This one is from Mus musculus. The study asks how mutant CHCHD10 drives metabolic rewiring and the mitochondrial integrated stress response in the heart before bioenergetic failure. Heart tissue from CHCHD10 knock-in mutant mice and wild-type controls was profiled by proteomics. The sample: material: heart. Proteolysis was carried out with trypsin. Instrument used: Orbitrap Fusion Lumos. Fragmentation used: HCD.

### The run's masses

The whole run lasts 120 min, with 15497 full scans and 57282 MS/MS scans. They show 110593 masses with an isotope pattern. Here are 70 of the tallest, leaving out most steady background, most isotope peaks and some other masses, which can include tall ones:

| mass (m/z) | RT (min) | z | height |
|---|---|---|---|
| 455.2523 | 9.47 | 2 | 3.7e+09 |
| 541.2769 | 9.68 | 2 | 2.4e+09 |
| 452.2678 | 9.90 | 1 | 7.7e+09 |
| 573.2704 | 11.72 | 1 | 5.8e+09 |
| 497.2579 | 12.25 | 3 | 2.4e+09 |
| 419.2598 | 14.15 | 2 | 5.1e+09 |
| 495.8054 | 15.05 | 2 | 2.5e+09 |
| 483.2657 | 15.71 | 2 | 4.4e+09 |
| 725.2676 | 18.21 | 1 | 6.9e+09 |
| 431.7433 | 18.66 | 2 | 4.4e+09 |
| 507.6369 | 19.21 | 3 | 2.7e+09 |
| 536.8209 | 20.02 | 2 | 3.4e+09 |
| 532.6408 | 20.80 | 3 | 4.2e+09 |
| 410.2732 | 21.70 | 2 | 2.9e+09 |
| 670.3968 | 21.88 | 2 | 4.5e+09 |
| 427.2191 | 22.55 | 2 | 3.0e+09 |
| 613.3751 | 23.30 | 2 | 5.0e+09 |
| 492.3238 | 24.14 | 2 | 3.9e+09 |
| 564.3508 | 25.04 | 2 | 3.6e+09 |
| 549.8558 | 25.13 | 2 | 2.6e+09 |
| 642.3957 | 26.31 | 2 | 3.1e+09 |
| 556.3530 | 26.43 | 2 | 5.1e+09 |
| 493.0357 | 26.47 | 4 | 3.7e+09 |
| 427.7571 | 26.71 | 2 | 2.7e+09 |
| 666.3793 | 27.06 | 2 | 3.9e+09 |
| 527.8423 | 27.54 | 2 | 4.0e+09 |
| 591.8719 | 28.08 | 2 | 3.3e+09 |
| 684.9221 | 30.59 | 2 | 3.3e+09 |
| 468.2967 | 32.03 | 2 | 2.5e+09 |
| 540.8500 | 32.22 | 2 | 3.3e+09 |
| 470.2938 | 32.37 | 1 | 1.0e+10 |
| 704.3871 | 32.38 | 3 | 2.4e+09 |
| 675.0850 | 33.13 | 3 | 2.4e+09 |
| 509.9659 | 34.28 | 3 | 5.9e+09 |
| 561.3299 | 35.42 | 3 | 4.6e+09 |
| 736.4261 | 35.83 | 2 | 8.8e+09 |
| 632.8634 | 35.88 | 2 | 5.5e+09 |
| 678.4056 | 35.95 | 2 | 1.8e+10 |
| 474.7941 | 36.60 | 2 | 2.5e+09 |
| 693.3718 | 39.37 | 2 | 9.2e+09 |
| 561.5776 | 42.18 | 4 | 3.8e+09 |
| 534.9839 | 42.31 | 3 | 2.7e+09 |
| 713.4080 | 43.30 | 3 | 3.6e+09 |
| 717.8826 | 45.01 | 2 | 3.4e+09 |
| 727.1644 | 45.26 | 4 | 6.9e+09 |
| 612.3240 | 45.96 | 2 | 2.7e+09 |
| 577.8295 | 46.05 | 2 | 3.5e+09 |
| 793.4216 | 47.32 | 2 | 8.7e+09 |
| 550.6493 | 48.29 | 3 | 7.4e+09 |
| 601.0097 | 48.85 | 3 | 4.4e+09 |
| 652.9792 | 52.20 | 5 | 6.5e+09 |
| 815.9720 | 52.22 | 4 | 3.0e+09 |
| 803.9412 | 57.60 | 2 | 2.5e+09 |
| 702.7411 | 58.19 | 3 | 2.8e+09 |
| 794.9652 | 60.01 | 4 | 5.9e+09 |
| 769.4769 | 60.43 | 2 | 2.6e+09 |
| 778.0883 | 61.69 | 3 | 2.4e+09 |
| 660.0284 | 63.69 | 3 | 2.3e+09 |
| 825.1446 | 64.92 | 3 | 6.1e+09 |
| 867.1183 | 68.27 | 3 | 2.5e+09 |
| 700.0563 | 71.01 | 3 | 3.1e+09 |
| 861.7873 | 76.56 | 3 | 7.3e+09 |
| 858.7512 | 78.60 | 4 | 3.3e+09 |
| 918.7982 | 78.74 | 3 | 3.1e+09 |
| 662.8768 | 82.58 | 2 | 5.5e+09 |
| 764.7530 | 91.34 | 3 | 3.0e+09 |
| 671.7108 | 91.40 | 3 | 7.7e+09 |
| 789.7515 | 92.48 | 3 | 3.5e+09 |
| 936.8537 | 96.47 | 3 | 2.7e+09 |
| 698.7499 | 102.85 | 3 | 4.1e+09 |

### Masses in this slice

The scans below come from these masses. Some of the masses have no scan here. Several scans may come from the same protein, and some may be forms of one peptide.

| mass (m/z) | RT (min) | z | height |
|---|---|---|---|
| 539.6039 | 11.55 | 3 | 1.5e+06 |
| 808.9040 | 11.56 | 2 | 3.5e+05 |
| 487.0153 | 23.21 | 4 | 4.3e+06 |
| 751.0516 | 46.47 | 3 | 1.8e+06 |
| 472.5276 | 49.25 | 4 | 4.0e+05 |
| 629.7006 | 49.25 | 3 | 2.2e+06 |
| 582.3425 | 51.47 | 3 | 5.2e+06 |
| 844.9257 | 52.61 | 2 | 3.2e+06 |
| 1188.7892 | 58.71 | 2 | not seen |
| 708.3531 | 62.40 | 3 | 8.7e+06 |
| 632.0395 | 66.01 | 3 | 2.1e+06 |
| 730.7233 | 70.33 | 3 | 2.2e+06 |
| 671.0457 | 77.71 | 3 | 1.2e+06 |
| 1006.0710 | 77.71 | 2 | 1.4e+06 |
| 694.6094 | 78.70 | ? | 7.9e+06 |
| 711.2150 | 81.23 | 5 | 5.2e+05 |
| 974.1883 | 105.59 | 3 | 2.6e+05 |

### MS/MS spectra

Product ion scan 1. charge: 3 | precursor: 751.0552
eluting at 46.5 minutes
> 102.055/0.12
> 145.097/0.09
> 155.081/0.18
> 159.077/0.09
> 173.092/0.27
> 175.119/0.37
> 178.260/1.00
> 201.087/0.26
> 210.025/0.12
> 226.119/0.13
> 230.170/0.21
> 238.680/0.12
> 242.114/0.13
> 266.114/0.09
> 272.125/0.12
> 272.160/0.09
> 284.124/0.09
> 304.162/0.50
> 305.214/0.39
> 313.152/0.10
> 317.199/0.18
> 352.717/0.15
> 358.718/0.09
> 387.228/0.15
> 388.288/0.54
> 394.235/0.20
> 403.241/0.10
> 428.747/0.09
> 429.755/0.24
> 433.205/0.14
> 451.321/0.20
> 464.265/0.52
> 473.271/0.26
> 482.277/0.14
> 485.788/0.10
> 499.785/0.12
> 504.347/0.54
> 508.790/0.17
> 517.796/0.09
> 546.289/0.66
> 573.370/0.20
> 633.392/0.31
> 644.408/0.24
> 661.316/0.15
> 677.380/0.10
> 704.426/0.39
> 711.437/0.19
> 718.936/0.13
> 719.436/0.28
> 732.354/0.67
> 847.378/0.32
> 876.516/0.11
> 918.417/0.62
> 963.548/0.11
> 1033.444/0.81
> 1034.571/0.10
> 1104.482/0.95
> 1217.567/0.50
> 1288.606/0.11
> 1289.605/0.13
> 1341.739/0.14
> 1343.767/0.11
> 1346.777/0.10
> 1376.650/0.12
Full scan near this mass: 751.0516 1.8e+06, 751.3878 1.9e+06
Peak labels:
175.12  y1
304.16  y2
433.21  y3
546.29  y4
661.32  y5
732.35  y6
847.38  y7
918.42  y8
1033.44  y9
1104.48  y10
1217.57  y11
1288.61  y12
504.35  b2
633.39  b3
317.20  b3^2
704.43  b4
352.72  b4^2
403.24  b5^2
876.52  b6
963.55  b7
482.28  b7^2
517.80  b8^2
394.24  b5-18^2
429.76  b6-18^2
473.27  b7-18^2
508.79  b8-18^2
145.10  AT-28 internal
155.08  AT-18 internal
159.08  AS internal
173.09  AT internal
201.09  AE internal
272.13  AEA internal
272.16  SAL internal
102.06  imm E
305.21  intact tag
1289.61  y12 iso1
Proposed sequence: K(tmtpro)AEATASALADADADLEER
Conf.: fair
Lower-ranked matches: (tmtpro)-KAEATASALADADADLEER - speculative
Protein: Charged multivesicular body protein 2a (Chmp2a, Q9DB34)

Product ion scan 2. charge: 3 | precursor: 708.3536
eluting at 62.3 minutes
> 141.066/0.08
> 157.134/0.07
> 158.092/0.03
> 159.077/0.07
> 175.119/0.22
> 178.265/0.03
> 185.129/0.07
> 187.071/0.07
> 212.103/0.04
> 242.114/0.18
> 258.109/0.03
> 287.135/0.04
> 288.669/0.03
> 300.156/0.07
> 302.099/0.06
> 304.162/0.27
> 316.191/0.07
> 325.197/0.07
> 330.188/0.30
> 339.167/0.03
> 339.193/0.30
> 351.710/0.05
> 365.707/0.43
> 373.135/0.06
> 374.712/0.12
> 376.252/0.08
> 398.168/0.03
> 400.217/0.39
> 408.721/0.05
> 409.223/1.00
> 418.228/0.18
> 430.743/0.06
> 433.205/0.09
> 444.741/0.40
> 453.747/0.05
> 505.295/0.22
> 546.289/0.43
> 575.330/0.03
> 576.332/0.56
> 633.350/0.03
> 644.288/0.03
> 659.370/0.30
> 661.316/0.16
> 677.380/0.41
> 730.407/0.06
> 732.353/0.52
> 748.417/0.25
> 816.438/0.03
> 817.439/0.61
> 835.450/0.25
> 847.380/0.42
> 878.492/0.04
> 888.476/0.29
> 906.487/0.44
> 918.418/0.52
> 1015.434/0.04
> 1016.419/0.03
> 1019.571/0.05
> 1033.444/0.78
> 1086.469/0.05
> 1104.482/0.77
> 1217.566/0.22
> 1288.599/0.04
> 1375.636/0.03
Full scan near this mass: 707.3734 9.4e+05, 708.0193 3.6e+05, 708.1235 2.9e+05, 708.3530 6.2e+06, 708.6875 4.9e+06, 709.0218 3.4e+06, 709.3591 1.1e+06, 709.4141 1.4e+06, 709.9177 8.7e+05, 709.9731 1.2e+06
Peak labels:
175.12  y1
304.16  y2
433.21  y3
546.29  y4
661.32  y5
732.35  y6
847.38  y7
918.42  y8
1033.44  y9
1104.48  y10
1217.57  y11
1288.60  y12
1375.64  y13
376.25  b1
505.30  b2
576.33  b3
677.38  b4
748.42  b5
835.45  b6
906.49  b7
1019.57  b8
158.09  y1-17
287.14  y2-17
644.29  y5-17
1015.43  y9-18
1016.42  y9-17
1086.47  y10-18
659.37  b4-18
730.41  b5-18
817.44  b6-18
888.48  b7-18
878.49  a7
141.07  AS-18 internal
157.13  AL-28 internal
159.08  AS internal
185.13  AL internal
187.07  AD internal
258.11  ADA internal
300.16  LAD internal
302.10  DAD internal
373.14  ADAD internal
Proposed sequence: (tmtpro)-AEATASALADADADLEER
Conf.: firm
Protein: Charged multivesicular body protein 2a (Chmp2a, Q9DB34)

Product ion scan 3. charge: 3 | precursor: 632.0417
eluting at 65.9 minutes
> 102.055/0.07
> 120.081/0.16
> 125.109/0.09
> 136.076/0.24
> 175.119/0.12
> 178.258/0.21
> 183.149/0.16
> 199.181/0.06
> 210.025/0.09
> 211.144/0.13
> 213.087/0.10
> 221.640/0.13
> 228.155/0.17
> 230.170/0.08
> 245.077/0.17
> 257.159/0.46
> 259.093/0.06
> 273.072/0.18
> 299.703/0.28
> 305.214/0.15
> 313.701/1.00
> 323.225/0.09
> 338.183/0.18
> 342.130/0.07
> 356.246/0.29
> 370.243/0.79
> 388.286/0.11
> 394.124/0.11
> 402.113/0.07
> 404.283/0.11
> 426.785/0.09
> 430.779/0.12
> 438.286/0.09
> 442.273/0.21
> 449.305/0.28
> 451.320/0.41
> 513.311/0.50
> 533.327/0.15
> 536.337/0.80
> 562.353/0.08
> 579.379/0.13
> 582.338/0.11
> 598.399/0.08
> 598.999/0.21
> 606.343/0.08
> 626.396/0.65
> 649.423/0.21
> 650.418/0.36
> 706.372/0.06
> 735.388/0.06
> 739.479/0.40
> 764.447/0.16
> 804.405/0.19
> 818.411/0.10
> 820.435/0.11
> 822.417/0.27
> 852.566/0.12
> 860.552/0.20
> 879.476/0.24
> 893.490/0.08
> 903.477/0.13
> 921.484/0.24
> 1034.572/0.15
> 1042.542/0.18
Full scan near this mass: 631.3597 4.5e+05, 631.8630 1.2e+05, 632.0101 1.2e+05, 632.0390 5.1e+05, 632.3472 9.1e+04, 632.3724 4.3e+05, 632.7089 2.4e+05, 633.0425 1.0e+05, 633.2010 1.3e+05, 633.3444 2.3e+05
Peak labels:
451.32  y1
579.38  y2
650.42  y3
860.55  y5
430.78  y5^2
404.28  b1
606.34  b3
735.39  b4
822.42  b5
921.48  b6
1034.57  b7
562.35  y2-17
804.41  b5-18
903.48  b6-18
893.49  a6
102.06  imm E
305.21  intact tag
Proposed sequence: (tmtpro)-VSDESVLPLAQK(tmtpro)
Conf.: firm
Protein: Apoptotic chromatin condensation inducer in the nucleus (Acin1, Q9JIX8)

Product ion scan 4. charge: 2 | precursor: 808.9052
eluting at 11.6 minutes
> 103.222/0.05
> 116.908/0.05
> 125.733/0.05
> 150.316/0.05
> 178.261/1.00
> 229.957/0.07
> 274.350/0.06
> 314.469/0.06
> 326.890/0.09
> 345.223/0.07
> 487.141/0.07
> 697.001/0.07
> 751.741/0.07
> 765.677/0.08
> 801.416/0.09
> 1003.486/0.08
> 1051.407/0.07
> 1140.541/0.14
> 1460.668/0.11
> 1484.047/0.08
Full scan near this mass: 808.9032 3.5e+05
Peak labels:
345.22  y3
801.42  y7
1003.49  y9
1140.54  y10
Proposed sequence: (tmtpro)-GDHSDQQAELGR
Conf.: good
Protein: Peroxisomal acyl-coenzyme A oxidase 3 (Acox3, Q9EPL9)

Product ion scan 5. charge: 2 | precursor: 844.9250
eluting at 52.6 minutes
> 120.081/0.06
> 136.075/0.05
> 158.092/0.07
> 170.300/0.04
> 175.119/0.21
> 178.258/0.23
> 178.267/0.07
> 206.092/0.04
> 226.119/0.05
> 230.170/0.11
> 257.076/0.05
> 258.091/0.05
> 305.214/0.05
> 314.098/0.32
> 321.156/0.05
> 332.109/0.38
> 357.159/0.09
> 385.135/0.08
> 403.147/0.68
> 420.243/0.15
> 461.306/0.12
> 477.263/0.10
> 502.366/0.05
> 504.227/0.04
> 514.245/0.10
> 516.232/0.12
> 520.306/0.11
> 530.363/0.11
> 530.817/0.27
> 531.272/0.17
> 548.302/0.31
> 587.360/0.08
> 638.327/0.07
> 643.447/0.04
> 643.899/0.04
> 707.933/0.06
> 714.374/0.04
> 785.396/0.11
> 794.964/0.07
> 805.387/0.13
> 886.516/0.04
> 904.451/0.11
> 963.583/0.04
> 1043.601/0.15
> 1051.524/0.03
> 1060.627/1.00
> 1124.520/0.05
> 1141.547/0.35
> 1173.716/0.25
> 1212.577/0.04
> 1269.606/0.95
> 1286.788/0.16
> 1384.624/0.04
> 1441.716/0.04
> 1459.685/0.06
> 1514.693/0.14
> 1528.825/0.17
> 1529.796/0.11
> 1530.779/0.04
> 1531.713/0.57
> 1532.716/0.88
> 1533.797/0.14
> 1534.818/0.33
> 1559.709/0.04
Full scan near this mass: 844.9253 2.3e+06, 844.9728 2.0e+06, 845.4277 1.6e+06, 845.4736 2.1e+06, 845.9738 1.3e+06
Peak labels:
175.12  y1
638.33  y6
785.40  y7
1141.55  y10
1212.58  y11
1269.61  y12
420.24  b1
477.26  b2
548.30  b3
805.39  b5
904.45  b6
1051.52  b7
158.09  y1-17
321.16  y2-17
1124.52  y10-17
520.31  a3
226.12  GAP internal
357.16  PC(cam)V internal
504.23  PC(cam)VF internal
120.08  imm F
136.08  imm Y
305.21  intact tag
Proposed sequence: (tmtpro)-DGAPC(cam)VFGGSVYR
Conf.: firm
Protein: CCN family member 2 (Ccn2, P29268)

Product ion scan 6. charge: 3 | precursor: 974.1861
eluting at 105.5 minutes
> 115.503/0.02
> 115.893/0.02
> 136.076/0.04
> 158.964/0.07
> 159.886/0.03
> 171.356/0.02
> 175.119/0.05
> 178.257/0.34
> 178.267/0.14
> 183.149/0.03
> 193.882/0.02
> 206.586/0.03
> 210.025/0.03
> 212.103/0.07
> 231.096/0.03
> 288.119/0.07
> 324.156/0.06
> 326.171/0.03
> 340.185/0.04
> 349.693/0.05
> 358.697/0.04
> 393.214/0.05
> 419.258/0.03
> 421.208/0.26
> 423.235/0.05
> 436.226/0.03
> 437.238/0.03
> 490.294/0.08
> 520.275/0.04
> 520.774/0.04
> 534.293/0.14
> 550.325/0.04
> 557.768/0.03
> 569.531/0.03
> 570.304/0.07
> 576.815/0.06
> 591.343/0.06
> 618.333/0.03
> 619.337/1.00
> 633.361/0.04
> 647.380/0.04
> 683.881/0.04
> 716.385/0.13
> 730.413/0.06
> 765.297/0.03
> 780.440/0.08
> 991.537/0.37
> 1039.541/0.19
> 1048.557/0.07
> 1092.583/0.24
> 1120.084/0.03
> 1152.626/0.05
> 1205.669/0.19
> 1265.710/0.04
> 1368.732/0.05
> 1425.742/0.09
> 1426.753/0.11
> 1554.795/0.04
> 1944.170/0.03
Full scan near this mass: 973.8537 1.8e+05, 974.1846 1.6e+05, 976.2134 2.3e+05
Peak labels:
175.12  y1
423.24  y3
570.30  y4
780.44  y6
991.54  y8
1092.58  y9
1205.67  y10
1368.73  y11
1425.74  y12
1554.80  y13
419.26  b1
490.29  b2
619.34  b3
716.39  b4
1039.54  b7
1152.63  b8
1265.71  b9
591.34  a3
212.10  PN internal
231.10  TE internal
288.12  TEG internal
324.16  EPP internal
340.19  PEL internal
421.21  EPPP internal
437.24  PPEL internal
534.29  PPPEL internal
550.33  PPELL internal
647.38  PPPELL internal
136.08  imm Y
1426.75  y12 iso1
Proposed sequence: (tmtpro)-NAEPPPELLTEGYITPNPIFFTR
Conf.: firm
Protein: Sulfite oxidase, mitochondrial (Suox, Q8R086)

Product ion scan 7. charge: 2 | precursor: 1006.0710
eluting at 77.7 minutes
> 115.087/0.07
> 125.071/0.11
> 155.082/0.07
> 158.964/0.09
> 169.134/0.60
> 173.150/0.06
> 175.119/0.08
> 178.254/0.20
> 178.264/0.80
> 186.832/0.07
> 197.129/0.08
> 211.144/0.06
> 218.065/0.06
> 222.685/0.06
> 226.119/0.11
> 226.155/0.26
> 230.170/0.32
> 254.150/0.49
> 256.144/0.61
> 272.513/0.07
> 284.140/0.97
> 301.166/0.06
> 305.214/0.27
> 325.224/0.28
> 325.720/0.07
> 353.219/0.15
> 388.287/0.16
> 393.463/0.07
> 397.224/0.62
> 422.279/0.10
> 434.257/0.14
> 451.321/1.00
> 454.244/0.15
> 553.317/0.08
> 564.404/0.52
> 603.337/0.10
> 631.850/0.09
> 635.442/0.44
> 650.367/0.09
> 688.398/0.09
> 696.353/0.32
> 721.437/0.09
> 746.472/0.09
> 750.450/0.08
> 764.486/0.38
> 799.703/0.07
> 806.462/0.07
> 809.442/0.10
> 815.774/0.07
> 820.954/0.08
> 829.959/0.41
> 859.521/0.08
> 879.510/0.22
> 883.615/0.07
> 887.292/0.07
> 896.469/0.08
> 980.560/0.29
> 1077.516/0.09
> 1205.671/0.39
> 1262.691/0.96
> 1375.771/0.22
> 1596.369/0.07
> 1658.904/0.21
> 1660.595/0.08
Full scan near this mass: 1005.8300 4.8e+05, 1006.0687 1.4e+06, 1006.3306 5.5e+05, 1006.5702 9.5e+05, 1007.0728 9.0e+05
Peak labels:
451.32  y1
564.40  y2
635.44  y3
764.49  y4
879.51  y5
980.56  y6
1205.67  y8
603.34  y8^2
1262.69  y9
631.85  y9^2
1375.77  y10
688.40  y10^2
1658.90  y12
829.96  y12^2
254.15  b3
353.22  b4
806.46  b8
746.47  y4-18
820.95  y12-18^2
226.16  a3
325.22  a4
155.08  GP internal
169.13  PV-28 internal
197.13  PV internal
226.12  PQ internal
256.14  PW-28 internal
284.14  PW internal
397.22  PWL internal
454.24  PWLG internal
650.37  PVPWLG internal
305.21  intact tag
Proposed sequence: VGPVPWLGPQTDEAIK(tmtpro)
Conf.: good
Protein: Ferrochelatase, mitochondrial (Fech, P22315)

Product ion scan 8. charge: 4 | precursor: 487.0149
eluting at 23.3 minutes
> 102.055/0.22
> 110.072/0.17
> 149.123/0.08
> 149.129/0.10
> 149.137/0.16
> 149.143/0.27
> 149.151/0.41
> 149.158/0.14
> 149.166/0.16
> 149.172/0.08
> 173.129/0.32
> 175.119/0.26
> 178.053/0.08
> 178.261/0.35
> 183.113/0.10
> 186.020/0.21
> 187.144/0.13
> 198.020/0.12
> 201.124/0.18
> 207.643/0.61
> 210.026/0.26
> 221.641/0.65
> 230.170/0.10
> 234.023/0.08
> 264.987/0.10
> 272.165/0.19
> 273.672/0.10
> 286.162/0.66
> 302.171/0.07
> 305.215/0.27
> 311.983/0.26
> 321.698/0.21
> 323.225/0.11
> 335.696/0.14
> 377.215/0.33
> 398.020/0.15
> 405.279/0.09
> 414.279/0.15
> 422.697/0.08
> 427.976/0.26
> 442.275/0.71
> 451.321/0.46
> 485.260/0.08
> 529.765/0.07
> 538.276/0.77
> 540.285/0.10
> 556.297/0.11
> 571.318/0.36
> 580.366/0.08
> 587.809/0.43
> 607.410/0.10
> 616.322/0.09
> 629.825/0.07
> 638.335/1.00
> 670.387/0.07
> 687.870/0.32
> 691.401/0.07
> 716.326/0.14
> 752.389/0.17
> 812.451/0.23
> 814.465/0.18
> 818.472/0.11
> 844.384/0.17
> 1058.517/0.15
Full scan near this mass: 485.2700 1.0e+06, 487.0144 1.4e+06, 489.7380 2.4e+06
Peak labels:
175.12  y1
538.28  y9^2
587.81  y10^2
638.34  y11^2
687.87  y12^2
752.39  y13^2
442.28  b1
221.64  b1^2
571.32  b2
286.16  b2^2
670.39  b3
335.70  b3^2
485.26  y4-17
556.30  y5-17
716.33  y6-17
844.38  y7-17
422.70  y7-17^2
1058.52  y9-17
529.77  y9-17^2
629.83  y11-17^2
377.22  b4-18^2
414.28  a1
173.13  VT-28 internal
183.11  VT-18 internal
201.12  VT internal
302.17  TVT internal
102.06  imm E
110.07  imm H
305.22  intact tag
Proposed sequence: (tmtpro)-HEVTVTLQC(cam)AGNRR
Conf.: good
Protein: Sulfite oxidase, mitochondrial (Suox, Q8R086)

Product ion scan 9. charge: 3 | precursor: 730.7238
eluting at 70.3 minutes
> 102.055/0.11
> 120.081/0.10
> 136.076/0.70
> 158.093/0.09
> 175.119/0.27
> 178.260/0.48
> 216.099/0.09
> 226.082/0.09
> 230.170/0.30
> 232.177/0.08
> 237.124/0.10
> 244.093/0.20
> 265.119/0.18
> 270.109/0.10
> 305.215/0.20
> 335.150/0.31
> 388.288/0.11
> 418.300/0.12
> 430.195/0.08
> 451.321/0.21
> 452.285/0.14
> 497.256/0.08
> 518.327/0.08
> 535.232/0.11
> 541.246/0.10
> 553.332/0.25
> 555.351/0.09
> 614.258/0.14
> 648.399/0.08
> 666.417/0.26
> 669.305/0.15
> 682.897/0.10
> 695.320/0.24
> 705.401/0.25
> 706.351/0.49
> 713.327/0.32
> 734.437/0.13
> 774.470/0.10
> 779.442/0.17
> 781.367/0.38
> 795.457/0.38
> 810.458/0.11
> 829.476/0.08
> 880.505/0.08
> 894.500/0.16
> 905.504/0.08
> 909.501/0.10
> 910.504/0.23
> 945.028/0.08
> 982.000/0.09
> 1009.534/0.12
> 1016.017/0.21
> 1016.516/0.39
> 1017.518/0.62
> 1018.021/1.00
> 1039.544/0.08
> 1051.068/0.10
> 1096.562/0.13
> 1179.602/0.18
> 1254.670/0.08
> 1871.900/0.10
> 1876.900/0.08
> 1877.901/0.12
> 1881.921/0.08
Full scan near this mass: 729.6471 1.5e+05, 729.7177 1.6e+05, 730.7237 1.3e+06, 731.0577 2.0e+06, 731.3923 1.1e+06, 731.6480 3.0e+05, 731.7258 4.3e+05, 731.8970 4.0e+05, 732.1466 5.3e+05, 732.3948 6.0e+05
Peak labels:
175.12  y1
335.15  y2
535.23  y4
781.37  y6
418.30  b1
705.40  b6^2
158.09  y1-17
102.06  imm E
120.08  imm F
305.22  intact tag
Proposed sequence: (tmtpro)-IK(tmtpro)EEWDFVAEC(cam)R
Conf.: good
Protein: Leucine-rich repeat-containing protein 2 (Lrrc2, A0A0R4J0F2)

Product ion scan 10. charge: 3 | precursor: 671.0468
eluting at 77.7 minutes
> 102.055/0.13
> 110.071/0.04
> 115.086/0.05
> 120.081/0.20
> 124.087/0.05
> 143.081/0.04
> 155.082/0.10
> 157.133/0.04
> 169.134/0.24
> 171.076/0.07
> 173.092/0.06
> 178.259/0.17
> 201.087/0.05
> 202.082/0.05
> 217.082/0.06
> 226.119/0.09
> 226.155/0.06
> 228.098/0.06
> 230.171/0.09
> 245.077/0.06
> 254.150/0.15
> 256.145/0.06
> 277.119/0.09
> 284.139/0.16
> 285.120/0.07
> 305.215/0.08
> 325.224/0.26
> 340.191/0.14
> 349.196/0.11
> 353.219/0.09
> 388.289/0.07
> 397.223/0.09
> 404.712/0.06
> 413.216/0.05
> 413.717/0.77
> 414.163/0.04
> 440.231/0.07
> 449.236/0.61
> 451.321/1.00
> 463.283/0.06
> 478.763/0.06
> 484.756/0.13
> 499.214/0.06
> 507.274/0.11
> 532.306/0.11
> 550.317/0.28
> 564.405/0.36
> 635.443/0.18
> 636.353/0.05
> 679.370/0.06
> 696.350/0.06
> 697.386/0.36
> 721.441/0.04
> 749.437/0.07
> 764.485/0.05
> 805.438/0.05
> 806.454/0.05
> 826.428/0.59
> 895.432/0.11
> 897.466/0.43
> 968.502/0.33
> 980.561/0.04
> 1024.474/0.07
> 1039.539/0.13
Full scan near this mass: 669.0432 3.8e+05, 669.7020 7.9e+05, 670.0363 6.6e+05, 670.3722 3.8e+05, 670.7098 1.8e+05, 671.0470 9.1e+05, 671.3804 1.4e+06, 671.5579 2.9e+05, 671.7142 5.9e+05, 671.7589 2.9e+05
Same neutral mass as scan 7, in a different charge state and at about the same time. The peaks in common include scan 7's b3, b4, b8, y1, y2, y3, y4 and y6.
Peak labels:
451.32  y1
564.41  y2
635.44  y3
764.49  y4
980.56  y6
254.15  b3
353.22  b4
636.35  b6
749.44  b7
806.45  b8
226.16  a3
325.22  a4
721.44  a7
397.22  PWL internal
102.06  imm E
305.22  intact tag
Proposed sequence: VGPVPWLGPQTDEAIK(tmtpro)
Conf.: firm
Protein: Ferrochelatase, mitochondrial (Fech, P22315)

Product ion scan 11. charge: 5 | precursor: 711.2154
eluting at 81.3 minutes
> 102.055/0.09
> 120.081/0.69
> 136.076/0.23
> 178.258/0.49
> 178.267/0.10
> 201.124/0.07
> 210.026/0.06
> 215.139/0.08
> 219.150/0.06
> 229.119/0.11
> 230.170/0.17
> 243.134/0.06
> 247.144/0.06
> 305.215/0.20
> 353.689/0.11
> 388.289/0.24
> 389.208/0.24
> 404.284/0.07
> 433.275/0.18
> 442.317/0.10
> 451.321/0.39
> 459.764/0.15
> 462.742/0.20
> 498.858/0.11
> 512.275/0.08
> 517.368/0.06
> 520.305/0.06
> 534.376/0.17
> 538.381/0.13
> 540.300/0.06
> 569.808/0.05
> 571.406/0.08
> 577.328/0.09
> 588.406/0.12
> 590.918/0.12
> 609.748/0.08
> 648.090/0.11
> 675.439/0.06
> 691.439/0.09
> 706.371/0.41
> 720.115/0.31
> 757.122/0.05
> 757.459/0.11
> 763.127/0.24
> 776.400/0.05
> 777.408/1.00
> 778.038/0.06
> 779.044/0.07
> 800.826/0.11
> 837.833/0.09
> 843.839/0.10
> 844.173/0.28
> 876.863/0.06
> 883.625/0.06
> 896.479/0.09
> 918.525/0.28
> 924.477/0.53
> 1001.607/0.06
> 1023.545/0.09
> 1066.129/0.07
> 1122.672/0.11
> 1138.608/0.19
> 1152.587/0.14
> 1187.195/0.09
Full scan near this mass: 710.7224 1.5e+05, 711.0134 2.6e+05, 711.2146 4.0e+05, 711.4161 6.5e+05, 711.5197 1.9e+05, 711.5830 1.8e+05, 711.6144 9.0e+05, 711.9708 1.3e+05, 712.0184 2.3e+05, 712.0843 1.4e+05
Peak labels:
451.32  y1
883.63  y2
442.32  y2^2
498.86  y3^2
534.38  y4^2
590.92  y5^2
538.38  y6^3
571.41  y7^3
609.75  y8^3
648.09  y9^3
720.12  y11^3
763.13  y12^3
800.83  y13^3
843.84  y14^3
876.86  y15^3
433.28  b1
520.31  b2
577.33  b3
706.37  b4
777.41  b5
924.48  b6
1023.55  b7
1152.59  b8
896.48  a6
201.12  VE-28 internal
215.14  EL-28 internal
219.15  FV-28 internal
229.12  VE internal
243.13  EL internal
247.14  FV internal
102.06  imm E
120.08  imm F
305.22  intact tag
844.17  y14^3 iso1
Proposed sequence: (tmtpro)-QSGEAFVELESEDDVK(tmtpro)LALK(tmtpro)K(tmtpro)
Conf.: firm
Protein: Heterogeneous nuclear ribonucleoprotein F (Hnrnpf, Q9Z2X1)

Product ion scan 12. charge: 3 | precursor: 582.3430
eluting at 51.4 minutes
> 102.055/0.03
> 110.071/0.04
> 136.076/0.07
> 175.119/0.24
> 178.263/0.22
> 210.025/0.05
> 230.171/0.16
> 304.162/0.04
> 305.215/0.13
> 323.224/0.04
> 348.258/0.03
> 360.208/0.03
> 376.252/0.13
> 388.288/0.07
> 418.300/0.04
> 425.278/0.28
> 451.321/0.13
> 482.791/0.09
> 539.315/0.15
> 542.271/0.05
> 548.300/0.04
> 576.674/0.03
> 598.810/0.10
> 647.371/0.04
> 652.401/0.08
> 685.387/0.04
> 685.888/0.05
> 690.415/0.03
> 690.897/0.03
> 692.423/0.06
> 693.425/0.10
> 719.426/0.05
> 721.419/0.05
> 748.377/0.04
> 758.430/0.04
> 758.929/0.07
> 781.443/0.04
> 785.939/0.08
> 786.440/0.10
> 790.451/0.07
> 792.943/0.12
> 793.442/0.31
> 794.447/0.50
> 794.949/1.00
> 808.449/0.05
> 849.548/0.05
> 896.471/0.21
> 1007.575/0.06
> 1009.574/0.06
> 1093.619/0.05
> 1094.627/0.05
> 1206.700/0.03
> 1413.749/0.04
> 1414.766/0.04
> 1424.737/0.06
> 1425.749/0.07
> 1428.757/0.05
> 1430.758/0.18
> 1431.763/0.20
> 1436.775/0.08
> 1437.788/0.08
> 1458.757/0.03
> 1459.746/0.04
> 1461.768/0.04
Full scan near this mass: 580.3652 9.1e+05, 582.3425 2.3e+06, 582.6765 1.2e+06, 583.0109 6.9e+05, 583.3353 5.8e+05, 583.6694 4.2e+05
Peak labels:
175.12  y1
304.16  y2
849.55  y4
425.28  y4^2
482.79  y5^2
1093.62  y6
1206.70  y7
685.39  y8^2
376.25  b1
539.32  b2
652.40  b3
781.44  b4
896.47  b5
348.26  a1
102.06  imm E
136.08  imm Y
305.22  intact tag
685.89  y8^2 iso1
1094.63  y6 iso1
Proposed sequence: (tmtpro)-AYIEDLK(tmtpro)ER
Conf.: firm
Protein: Leucine-rich repeat-containing protein 2 (Lrrc2, A0A0R4J0F2)

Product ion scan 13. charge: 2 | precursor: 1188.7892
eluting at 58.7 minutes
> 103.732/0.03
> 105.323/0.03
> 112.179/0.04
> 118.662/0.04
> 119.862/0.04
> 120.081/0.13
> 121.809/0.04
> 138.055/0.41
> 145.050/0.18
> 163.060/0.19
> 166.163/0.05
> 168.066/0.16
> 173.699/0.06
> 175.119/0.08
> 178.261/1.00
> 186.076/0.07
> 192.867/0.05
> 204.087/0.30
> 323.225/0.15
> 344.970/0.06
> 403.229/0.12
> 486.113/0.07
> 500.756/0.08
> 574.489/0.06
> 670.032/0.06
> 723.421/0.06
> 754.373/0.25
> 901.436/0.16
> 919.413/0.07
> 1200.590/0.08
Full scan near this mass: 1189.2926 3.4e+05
Peak labels: none made
Proposed sequence: no peptide assigned

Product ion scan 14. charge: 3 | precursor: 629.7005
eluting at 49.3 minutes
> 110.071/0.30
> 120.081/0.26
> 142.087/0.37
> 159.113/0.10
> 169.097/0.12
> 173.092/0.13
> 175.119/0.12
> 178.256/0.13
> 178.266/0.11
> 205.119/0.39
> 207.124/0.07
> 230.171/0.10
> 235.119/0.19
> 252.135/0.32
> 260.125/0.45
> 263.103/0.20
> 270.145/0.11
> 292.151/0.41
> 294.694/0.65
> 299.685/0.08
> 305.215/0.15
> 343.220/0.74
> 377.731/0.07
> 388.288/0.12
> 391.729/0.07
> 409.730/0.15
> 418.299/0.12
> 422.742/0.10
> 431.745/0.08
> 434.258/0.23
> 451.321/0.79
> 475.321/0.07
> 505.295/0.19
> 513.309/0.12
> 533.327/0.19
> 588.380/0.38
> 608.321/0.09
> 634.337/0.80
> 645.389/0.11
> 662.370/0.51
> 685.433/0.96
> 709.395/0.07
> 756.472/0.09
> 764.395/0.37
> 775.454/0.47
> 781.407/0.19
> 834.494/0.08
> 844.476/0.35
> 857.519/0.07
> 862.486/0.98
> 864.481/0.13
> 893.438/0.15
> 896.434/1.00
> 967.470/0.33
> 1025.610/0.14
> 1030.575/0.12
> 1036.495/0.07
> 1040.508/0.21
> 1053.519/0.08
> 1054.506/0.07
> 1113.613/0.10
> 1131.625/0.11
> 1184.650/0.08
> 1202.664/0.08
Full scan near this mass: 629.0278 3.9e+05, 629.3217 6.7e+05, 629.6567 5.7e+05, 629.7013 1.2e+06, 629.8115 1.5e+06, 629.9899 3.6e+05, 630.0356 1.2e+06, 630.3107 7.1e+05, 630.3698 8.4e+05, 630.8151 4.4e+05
Peak labels:
451.32  y1
588.38  y2
294.69  y2^2
685.43  y3
343.22  y3^2
756.47  y4
857.52  y5
1025.61  y7
513.31  y7^2
418.30  b1
533.33  b2
662.37  b3
775.45  b4
862.49  b5
1030.58  b7
1131.63  b8
1202.66  b9
844.48  b5-18
1113.61  b8-18
1184.65  b9-18
834.49  a5
169.10  PA internal
173.09  AT internal
207.12  PH-28 internal
235.12  PH internal
252.14  PAT-18 internal
270.15  PAT internal
110.07  imm H
305.22  intact tag
Proposed sequence: (tmtpro)-LDELSPATAPHK(tmtpro)
Conf.: firm
Protein: Ferrochelatase, mitochondrial (Fech, P22315)

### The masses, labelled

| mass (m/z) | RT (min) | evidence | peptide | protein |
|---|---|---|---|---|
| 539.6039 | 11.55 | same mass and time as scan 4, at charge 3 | (tmtpro)-GDHSDQQAELGR | Acox3 |
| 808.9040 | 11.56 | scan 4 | (tmtpro)-GDHSDQQAELGR | Acox3 |
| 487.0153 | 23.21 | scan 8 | (tmtpro)-HEVTVTLQC(cam)AGNRR | Suox |
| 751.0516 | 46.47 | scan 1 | K(tmtpro)AEATASALADADADLEER (site uncertain) | Chmp2a |
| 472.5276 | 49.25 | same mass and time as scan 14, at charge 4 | (tmtpro)-LDELSPATAPHK(tmtpro) | Fech |
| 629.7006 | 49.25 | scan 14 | (tmtpro)-LDELSPATAPHK(tmtpro) | Fech |
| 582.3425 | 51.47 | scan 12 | (tmtpro)-AYIEDLK(tmtpro)ER | Lrrc2 |
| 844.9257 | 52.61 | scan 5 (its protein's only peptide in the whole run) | (tmtpro)-DGAPC(cam)VFGGSVYR | Ccn2 (rests on one peptide) |
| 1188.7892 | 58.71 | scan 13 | unlabelled | - |
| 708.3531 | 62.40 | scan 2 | (tmtpro)-AEATASALADADADLEER | Chmp2a |
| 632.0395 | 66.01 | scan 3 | (tmtpro)-VSDESVLPLAQK(tmtpro) | Acin1 |
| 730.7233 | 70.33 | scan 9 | (tmtpro)-IK(tmtpro)EEWDFVAEC(cam)R | Lrrc2 |
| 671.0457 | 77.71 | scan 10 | VGPVPWLGPQTDEAIK(tmtpro) | Fech |
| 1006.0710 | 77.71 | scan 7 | VGPVPWLGPQTDEAIK(tmtpro) | Fech |
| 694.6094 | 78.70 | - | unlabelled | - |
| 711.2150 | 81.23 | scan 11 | (tmtpro)-QSGEAFVELESEDDVK(tmtpro)LALK(tmtpro)K(tmtpro) | Hnrnpf |
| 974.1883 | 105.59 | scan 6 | (tmtpro)-NAEPPPELLTEGYITPNPIFFTR | Suox |

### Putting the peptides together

- Scans 1 and 2: 2 peptides of Charged multivesicular body protein 2a (Chmp2a, Q9DB34). These scans cover residues 197-215 of its 222 residues.
- Scans 6 and 8: 2 peptides of Sulfite oxidase, mitochondrial (Suox, Q8R086). These scans cover residues 196-218 and 257-270 of its 546 residues.
- Scans 7, 10 and 14: 2 peptides of Ferrochelatase, mitochondrial (Fech, P22315). These scans cover residues 146-157 and 304-319 of its 422 residues.
- Scans 9 and 12: 2 peptides of Leucine-rich repeat-containing protein 2 (Lrrc2, A0A0R4J0F2). These scans cover residues 43-54 and 347-355 of its 371 residues.